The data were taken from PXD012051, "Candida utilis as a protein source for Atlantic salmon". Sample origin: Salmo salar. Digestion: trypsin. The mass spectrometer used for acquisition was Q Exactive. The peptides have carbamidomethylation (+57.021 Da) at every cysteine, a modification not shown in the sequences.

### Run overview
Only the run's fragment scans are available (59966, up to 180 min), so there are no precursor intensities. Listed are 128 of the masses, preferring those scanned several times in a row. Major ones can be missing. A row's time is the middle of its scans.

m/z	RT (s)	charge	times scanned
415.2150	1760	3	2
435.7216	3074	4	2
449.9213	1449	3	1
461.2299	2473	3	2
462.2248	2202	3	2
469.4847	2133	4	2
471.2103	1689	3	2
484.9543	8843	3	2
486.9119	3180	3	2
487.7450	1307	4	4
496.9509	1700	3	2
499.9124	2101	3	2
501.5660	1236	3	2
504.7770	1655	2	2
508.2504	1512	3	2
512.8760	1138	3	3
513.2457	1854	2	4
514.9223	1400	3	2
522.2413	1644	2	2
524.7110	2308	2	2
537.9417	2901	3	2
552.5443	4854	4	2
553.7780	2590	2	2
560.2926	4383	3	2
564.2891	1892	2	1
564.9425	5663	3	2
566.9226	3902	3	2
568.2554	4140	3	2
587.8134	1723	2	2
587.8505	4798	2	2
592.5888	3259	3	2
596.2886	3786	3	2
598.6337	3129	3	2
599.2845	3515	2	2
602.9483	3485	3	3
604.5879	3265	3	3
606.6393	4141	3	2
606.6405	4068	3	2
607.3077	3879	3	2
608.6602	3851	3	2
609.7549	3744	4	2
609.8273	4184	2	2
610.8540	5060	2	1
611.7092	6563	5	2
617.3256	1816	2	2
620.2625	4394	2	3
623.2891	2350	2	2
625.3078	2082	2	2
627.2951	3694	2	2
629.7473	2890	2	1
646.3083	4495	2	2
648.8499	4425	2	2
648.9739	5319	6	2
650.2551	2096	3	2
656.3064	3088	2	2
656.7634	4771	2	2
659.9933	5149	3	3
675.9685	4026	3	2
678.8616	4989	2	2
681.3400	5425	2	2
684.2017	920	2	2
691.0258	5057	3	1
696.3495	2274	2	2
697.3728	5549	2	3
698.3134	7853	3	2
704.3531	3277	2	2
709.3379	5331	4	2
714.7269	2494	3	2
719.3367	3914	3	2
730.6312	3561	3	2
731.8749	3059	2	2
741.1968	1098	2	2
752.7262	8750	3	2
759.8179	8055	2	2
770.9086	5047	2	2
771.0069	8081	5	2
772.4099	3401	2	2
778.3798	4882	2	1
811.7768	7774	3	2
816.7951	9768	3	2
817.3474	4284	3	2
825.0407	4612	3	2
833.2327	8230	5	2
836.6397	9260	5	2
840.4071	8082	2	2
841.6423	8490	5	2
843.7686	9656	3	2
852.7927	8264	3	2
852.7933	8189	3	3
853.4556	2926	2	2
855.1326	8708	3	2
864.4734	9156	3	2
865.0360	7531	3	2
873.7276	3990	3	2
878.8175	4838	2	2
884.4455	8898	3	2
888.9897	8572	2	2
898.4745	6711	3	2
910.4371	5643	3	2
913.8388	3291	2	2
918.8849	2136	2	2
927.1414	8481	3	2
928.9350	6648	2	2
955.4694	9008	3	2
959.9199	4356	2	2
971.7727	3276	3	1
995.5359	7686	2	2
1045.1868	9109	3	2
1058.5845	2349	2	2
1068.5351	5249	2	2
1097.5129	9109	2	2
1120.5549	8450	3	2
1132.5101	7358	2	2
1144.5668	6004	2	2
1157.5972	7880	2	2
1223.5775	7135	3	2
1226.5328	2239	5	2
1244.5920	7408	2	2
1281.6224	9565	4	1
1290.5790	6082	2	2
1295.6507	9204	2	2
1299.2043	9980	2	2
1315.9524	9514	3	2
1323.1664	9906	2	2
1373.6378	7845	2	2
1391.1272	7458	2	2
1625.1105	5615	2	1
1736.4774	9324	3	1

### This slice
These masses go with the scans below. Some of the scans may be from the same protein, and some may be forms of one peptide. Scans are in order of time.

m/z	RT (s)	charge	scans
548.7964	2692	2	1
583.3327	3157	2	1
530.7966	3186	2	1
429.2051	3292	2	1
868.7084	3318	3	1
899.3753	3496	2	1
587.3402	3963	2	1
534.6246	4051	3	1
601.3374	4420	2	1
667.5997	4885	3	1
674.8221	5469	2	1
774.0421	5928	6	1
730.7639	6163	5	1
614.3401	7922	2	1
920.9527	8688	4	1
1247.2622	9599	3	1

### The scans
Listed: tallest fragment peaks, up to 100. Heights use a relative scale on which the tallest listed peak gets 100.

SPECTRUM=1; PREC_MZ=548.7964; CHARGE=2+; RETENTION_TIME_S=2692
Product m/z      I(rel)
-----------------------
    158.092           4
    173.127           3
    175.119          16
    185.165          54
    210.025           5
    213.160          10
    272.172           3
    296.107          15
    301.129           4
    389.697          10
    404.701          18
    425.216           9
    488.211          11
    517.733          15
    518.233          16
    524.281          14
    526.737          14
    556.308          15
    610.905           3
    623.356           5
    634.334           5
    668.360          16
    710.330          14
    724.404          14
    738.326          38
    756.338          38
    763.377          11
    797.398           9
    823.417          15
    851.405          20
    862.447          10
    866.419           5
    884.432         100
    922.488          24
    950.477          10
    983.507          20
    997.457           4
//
Assigned peaks: y6 668.360; y7 797.398; y8 884.432; y9 983.507; b2 213.160; b7 738.326; b8 851.405; b9 950.477; y8-H2O 866.419; a2 185.165; a7 710.330; a8 823.417; a9 922.488
First choice: LVSESAELVK plus a sodium ion in place of a proton (+21.982 Da), site not determined
Est. probability: 90%
From: Albumin 1 (alb1, P21848) (or a close relative)

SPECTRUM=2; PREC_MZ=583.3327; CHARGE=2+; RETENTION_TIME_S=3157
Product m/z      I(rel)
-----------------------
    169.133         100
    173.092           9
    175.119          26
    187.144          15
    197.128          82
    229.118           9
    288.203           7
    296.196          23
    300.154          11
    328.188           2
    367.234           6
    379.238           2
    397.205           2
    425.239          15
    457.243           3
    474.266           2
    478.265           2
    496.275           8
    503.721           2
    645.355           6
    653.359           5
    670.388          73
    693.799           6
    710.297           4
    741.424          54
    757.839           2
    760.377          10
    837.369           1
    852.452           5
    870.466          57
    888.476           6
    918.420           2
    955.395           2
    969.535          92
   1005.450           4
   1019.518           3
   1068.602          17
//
Assigned peaks: y1 175.119; y4 474.266; y6 670.388; y7 741.424; y8 870.466; y9 969.535; y10 1068.602; b2 197.128; b3 296.196; b4 425.239; b5 496.275; y4-NH3 457.243; y6-NH3 653.359; y8-H2O 852.452; b5-H2O 478.265; a2 169.133; internal VE 229.118; internal VEA 300.154; internal VVE 328.188; internal APVV 367.234; internal VEAP 397.205
First choice: PVVEAPVVAER
Est. probability: 99%
From: Kininogen-1 (LOC106613935, A0A1S3T6N2)

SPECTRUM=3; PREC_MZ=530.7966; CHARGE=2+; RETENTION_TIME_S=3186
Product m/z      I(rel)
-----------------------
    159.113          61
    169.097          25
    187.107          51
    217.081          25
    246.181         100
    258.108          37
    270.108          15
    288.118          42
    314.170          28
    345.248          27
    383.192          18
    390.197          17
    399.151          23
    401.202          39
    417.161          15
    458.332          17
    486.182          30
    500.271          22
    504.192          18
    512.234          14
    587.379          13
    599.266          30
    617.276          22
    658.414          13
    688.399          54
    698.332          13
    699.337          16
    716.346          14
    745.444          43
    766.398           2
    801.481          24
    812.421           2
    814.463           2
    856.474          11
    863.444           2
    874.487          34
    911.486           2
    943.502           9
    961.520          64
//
Assigned peaks: y2 246.181; y3 345.248; y4 458.332; y5 587.379; y6 658.414; y7 745.444; y8 874.487; y9 961.520; b2 187.107; b7 716.346; b9 943.502; y8-H2O 856.474; b2-H2O 169.097; b7-H2O 698.332; a2 159.113; internal SE 217.081; internal ESA-H2O 270.108; internal ESA 288.118; internal AEL 314.170; internal SAEL 401.202; internal ESAE 417.161
First choice: VSESAELVKV
Est. probability: 99%
From: Albumin 1 (alb1, P21848) (or a close relative)

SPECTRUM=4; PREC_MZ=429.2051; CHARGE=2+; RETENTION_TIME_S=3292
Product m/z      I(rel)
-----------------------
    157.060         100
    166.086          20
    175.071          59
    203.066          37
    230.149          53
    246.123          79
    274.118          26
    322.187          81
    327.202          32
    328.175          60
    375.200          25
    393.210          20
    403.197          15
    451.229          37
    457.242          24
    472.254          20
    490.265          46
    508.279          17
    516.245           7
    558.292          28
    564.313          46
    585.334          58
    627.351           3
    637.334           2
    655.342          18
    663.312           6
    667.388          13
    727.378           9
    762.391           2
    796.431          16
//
Assigned peaks: y1 166.086; y3 457.242; y4 558.292; y5 655.342; y5²⁺ 328.175; b2 203.066; y5-H2O 637.334; a2 175.071; internal PTK 327.202; internal TKY-H2O 375.200; internal TKY 393.210; internal PTKY 490.265
First choice: SDPTKYF
Est. probability: 95%
From: Leukocyte cell-derived chemotaxin-2 isoform X1 (LOC106604583, A0A1S3RSY3)

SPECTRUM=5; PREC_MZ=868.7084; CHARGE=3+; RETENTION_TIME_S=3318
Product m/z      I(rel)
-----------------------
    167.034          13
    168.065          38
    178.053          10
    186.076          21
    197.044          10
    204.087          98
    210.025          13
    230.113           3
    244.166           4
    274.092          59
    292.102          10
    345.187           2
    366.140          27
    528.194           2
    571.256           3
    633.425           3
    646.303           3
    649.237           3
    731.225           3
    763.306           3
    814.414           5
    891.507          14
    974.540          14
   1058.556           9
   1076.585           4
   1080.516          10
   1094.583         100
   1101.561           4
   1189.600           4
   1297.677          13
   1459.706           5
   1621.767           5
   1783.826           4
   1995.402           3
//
Assigned peaks: no assignments
First choice: unknown

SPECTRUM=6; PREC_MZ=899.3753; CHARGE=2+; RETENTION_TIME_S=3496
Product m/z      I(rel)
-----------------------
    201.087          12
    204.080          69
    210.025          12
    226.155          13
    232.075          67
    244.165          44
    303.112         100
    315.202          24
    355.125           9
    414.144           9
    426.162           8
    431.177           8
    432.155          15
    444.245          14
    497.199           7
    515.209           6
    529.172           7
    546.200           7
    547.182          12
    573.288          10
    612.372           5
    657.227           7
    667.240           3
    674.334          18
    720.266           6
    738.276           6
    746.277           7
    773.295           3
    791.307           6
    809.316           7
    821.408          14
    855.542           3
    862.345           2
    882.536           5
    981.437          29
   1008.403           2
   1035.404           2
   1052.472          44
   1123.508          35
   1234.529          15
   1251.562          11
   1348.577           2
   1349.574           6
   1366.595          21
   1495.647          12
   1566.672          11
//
Assigned peaks: y2 244.165; y3 315.202; y4 444.245; y5 573.288; y6 674.334; y7 821.408; y8 981.437; y9 1052.472; y10 1123.508; y11 1251.562; y12 1366.595; y13 1495.647; y14 1566.672; b2 232.075; b3 303.112; b4 432.155; b5 547.182; b7 746.277; y2-H2O 226.155; y11-NH3 1234.529; y12-H2O 1348.577; y12-NH3 1349.574; b4-H2O 414.144; b5-H2O 529.172; b6-H2O 657.227; a2 204.080; internal AE 201.087; internal TEEA 431.177
First choice: CAAEDQAACFTEEAPK
Est. probability: 99%
From: Albumin 1 (alb1, P21848) (or a close relative)

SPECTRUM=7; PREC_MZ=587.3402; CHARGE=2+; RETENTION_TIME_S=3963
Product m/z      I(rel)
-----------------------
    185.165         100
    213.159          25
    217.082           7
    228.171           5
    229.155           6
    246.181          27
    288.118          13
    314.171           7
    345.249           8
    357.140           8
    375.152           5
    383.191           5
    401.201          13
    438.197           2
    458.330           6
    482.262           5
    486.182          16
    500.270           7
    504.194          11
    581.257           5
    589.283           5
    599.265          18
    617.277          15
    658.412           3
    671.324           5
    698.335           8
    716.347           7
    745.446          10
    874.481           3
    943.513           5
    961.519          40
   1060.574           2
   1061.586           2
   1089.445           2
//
Relative to scan 3, this peptide measures about 113.09 Da heavier. Shared peaks include scan 3's y2, y3, y4, y6, y7, y8 and y9.
Assigned peaks: y2 246.181; y3 345.249; y4 458.330; y6 658.412; y7 745.446; y8 874.481; y9 961.519; b2 213.159; b7 716.347; y2-H2O 228.171; y2-NH3 229.155; y9-H2O 943.513; b7-H2O 698.335; a2 185.165; internal SE 217.082; internal ESA 288.118; internal AEL 314.171; internal SESA 375.152; internal SAEL 401.201
First choice: LVSESAELVKV
Est. probability: 99%
From: Albumin 1 (alb1, P21848) (or a close relative)

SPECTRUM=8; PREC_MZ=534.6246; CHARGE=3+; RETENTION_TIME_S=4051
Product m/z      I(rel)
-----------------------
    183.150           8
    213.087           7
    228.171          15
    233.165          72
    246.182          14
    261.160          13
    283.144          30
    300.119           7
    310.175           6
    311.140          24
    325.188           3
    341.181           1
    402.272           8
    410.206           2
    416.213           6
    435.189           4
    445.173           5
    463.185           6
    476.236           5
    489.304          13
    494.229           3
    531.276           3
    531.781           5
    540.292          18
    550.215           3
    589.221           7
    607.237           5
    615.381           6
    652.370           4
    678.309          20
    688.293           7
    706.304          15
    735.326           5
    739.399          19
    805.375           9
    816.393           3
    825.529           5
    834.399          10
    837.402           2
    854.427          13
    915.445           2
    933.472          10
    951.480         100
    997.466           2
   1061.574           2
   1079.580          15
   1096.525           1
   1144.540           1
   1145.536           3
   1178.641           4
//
Assigned peaks: y2 246.182; y4 402.272; y5 489.304; y6 652.370; y7 739.399; y8 854.427; y9 951.480; y10 1079.580; y10²⁺ 540.292; y11 1178.641; b2 261.160; y2-H2O 228.171; y8-NH3 837.402; y10-H2O 1061.574; y10-NH3²⁺ 531.781; b8-NH3 933.472; a2 233.165; internal PD 213.087; internal FY-CO 283.144; internal PDS 300.119; internal FY 311.140; internal KPD 341.181; internal FYV 410.206; internal PDSY 463.185; internal PDSYS 550.215; internal PDSYSG 607.237
First choice: LFYVKPDSYSGVVK
Est. probability: 99%
From: Leukocyte cell-derived chemotaxin-2 isoform X1 (LOC106604583, A0A1S3RSY3)

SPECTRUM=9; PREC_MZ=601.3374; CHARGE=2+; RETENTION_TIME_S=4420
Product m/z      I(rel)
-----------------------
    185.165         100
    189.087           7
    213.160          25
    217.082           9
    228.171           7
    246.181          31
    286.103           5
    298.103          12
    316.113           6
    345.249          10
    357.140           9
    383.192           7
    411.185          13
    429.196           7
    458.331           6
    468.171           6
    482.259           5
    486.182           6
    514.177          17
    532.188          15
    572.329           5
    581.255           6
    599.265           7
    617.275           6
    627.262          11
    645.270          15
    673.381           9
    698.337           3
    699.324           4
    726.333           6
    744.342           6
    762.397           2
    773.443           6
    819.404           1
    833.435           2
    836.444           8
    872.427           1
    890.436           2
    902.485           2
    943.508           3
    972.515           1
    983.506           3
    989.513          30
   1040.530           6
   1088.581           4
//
Against scan 7, this peptide measures about 27.99 Da heavier. The peaks in common include scan 7's b2, y2, y3 and y4. Shifted by that mass: scan 7's b7 to 744.342, y7 to 773.443, y8 to 902.485, y9 to 989.513.
Assigned peaks: y2 246.181; y3 345.249; y4 458.331; y7 773.443; y8 902.485; y9 989.513; y10 1088.581; b2 213.160; b7 744.342; y2-H2O 228.171; b7-H2O 726.333; a2 185.165; internal SE-CO 189.087; internal SE 217.082; internal ES[Formyl]A-H2O 298.103; internal ES[Formyl]A 316.113; internal S[Formyl]AEL 429.196
First choice: LVSES[Formyl]AELVKV
Est. probability: 85%
From: Albumin 1 (alb1, P21848) (or a close relative)

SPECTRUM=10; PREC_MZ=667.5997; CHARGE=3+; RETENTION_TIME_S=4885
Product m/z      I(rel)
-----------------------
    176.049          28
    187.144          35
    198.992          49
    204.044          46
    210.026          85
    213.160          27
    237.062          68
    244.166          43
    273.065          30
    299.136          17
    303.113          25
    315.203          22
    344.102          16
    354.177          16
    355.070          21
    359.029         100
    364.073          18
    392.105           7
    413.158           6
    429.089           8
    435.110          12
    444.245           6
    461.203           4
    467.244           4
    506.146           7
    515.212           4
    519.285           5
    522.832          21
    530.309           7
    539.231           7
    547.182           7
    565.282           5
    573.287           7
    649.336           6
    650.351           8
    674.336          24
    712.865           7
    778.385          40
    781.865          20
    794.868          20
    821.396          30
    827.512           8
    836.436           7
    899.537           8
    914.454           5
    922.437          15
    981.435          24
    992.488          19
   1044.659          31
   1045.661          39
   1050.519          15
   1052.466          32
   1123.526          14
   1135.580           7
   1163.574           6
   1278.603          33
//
Against scan 6, the neutral mass is about 203.04 Da heavier. The peaks in common include scan 6's y2, y3, y4, y5, y6, y7, y8 and y9. Moved by the same mass: scan 6's b2 to 435.110 (b3 here), b3 to 506.146 (b4 here).
Assigned peaks: y2 244.166; y3 315.203; y4 444.245; y5 573.287; y6 674.336; y7 821.396; y8 981.435; y9 1052.466; b1 204.044; b2 364.073; b3 435.110; b4 506.146; a1 176.049; internal CAA 303.113
First choice: [Carbamyl]-CCAAEDQAACFTEEAPK
Est. probability: 90%
From: Albumin 1 (alb1, P21848) (or a close relative)

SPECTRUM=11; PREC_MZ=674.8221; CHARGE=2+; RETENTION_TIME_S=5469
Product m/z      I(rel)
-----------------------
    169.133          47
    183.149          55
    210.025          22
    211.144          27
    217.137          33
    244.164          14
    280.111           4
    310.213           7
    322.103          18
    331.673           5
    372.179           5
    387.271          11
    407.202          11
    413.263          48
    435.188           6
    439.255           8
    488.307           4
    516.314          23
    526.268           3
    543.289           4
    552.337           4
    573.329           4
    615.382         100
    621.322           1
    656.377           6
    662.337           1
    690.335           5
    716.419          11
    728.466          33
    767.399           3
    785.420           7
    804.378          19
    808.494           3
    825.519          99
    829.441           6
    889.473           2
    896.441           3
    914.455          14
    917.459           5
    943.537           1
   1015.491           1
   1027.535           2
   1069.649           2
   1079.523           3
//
Assigned peaks: no assignments
First choice: unassigned

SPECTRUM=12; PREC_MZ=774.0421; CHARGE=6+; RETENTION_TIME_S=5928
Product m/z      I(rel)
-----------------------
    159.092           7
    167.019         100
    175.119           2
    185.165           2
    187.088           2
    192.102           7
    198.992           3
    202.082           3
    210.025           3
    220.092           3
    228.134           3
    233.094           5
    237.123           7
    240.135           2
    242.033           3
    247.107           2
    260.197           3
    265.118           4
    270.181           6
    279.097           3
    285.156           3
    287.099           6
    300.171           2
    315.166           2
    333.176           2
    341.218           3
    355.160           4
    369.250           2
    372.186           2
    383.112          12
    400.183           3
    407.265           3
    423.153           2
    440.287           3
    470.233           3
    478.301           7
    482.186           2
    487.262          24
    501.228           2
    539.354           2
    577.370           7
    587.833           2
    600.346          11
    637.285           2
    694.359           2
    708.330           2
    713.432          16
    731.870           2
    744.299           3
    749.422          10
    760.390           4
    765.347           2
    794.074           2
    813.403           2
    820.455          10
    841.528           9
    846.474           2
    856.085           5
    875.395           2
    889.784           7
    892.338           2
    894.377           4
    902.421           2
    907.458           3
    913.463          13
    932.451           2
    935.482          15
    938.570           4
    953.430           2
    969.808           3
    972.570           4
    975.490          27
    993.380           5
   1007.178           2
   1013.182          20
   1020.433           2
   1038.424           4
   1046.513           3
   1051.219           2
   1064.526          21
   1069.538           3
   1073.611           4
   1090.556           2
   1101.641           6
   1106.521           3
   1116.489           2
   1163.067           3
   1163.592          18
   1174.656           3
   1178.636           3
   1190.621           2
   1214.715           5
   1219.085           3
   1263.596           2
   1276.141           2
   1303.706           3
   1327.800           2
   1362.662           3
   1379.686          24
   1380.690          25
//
Assigned peaks: no assignments
First choice: none found

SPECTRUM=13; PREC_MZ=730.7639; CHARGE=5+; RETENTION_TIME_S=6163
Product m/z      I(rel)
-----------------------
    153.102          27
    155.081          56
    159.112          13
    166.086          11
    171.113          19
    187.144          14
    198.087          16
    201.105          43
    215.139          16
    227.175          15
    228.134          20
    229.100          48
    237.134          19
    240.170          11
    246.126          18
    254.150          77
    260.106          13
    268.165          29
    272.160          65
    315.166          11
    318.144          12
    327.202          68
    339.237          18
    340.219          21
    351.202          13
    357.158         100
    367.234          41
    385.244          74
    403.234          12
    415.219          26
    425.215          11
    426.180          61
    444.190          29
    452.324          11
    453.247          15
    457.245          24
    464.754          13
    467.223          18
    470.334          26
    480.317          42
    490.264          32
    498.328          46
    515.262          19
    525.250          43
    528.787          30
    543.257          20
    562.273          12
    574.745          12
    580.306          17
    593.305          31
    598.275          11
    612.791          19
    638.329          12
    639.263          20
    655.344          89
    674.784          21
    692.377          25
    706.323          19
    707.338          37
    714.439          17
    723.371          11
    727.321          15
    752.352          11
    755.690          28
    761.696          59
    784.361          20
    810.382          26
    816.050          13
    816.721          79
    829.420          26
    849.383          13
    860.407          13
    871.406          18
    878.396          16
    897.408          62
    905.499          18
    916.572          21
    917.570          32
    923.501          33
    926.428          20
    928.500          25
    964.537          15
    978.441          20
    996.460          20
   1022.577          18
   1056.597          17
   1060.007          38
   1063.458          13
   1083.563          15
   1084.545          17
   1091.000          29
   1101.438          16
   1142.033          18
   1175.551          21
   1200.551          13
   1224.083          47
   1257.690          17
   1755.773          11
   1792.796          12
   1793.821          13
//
Relative to scan 4, this peptide measures about 2792.39 Da heavier. Recurring here: that scan's y1, y3 and y5.
Assigned peaks: y1 166.086; y3 457.245; y5 655.344; y14 1755.773; y14²⁺ 878.396; y16²⁺ 996.460; y20²⁺ 1175.551; y21²⁺ 1224.083; b2 171.113; b3 272.160; b4 385.244; b5 498.328; b2-H2O 153.102; b3-H2O 254.150; b4-H2O 367.234; b5-H2O 480.317; b9-H2O 923.501; b10-H2O 1022.577; a5 470.334; internal PGI 268.165; internal QSV 315.166; internal YPG 318.144; internal PTK 327.202; internal PMQ 357.158; internal TSHV 425.215; internal PMQS 444.190; internal PTKY 490.264; internal PMQSV 543.257; internal PGITSH 593.305; internal PMQSVY 706.323
First choice: IGTLLPMQSVYPGITSHVHVQMCDKSDPTKYF
Est. probability: 90%
From: Leukocyte cell-derived chemotaxin-2 isoform X1 (LOC106604583, A0A1S3RSY3)

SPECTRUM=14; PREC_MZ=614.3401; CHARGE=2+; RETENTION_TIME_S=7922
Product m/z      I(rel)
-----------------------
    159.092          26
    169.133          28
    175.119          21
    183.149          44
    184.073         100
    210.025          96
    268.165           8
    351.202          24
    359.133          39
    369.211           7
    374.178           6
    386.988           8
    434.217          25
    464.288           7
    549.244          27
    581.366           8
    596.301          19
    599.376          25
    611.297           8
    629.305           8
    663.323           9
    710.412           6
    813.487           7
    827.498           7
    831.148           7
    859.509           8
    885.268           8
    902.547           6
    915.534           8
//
Assigned peaks: no assignments
First choice: none found

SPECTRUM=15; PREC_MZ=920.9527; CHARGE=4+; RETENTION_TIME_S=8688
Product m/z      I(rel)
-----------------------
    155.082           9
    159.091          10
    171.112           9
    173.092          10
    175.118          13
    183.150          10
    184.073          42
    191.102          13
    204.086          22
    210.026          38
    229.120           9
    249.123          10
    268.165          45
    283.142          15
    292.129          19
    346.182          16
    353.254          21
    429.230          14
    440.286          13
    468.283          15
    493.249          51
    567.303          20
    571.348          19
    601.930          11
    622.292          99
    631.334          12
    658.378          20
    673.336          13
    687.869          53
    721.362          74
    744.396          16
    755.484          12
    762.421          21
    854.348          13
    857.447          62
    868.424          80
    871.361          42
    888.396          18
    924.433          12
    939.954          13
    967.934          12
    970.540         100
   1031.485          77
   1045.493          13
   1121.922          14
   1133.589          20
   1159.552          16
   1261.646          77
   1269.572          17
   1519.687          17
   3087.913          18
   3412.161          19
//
Assigned peaks: y1 175.118; y3 346.182; y4 493.249; y5 622.292; y6 721.362; y7 868.424; y8 1031.485; y9 1159.552; y13 1519.687; b6 673.336; b8 857.447; b9 970.540; b10 1133.589; b11 1261.646; a2 183.150; internal TA-H2O 155.082; internal TA 173.092; internal YQ 292.129
First choice: LPYGNQLALYQILEASTAQSDSGTQYFVEFNGR
Est. probability: 90%
From: Kininogen-1 (LOC106613935, A0A1S3T6N2)

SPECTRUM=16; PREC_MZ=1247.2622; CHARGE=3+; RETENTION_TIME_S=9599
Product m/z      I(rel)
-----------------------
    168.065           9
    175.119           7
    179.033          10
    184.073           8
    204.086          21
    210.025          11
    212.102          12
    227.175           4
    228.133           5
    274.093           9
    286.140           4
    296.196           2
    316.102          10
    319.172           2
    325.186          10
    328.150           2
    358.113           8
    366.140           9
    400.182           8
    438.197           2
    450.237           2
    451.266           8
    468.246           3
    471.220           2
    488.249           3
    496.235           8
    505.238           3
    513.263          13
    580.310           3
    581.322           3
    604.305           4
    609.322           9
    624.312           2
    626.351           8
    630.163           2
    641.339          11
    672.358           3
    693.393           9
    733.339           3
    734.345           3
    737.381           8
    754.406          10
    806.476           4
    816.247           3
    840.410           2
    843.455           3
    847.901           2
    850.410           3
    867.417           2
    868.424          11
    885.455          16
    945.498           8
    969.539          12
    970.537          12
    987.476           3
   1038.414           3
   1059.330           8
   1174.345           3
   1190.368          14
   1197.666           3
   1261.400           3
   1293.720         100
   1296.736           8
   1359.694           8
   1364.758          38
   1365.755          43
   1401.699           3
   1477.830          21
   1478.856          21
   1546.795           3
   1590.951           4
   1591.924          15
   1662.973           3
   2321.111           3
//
Assigned peaks: y1 175.119; y3 451.266; y11²⁺ 626.351; y12 1364.758; y13 1477.830; y14 1590.951; oxonium HexNAc-2H2O 168.065; oxonium HexNAc 204.086; oxonium NeuAc-H2O 274.093; oxonium HexHexNAc 366.140; Y2²⁺ 1197.666; Y4²⁺ 1359.694; y12+i 1365.755
First choice: RPSGLLLVLANSTSQYLR, glycosylated (about 1752 Da of glycan, composition uncertain)
Est. probability: 90%
From: Protein crumbs homolog 1 (LOC106598731, A0ABM3EIS6)

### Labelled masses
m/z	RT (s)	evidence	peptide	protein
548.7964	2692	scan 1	LVSESAELVK plus a sodium ion in place of a proton (+21.982 Da), site not determined	alb1 (or a close relative)
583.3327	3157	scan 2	PVVEAPVVAER	Kininogen-1 (A0A1S3T6N2)
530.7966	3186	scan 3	VSESAELVKV	alb1 (or a close relative)
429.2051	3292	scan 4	SDPTKYF	Leukocyte cell-derived chemotaxin-2 isoform X1 (A0A1S3RSY3)
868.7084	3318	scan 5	unassigned	-
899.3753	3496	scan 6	CAAEDQAACFTEEAPK	alb1 (or a close relative)
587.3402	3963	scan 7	LVSESAELVKV	alb1 (or a close relative)
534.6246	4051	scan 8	LFYVKPDSYSGVVK	Leukocyte cell-derived chemotaxin-2 isoform X1 (A0A1S3RSY3)
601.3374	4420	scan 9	LVSES[Formyl]AELVKV	alb1 (or a close relative)
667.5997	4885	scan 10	[Carbamyl]-CCAAEDQAACFTEEAPK	alb1 (or a close relative)
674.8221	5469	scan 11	unassigned	-
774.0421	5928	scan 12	unassigned	-
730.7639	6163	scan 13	IGTLLPMQSVYPGITSHVHVQMCDKSDPTKYF	Leukocyte cell-derived chemotaxin-2 isoform X1 (A0A1S3RSY3)
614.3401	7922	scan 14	unassigned	-
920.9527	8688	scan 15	LPYGNQLALYQILEASTAQSDSGTQYFVEFNGR	Kininogen-1 (A0A1S3T6N2)
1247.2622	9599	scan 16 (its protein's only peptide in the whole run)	RPSGLLLVLANSTSQYLR carrying about 1752 Da of N-glycan of unsettled composition	Protein crumbs homolog 1 (A0ABM3EIS6) (rests on one peptide)

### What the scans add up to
- Scans 1, 3, 6, 7, 9 and 10: 5 peptides of Albumin 1 (alb1, P21848). These scans cover residues 581-608 of its 608 residues. Each could also come from a close relative.
- Scans 2 and 15: 2 peptides of Kininogen-1 (LOC106613935, A0A1S3T6N2). These scans cover residues 54-86 and 134-144 of its 371 residues.
- Scans 4, 8 and 13: 3 peptides of Leukocyte cell-derived chemotaxin-2 isoform X1 (LOC106604583, A0A1S3RSY3). These scans cover residues 150-163 and 168-199 of its 199 residues.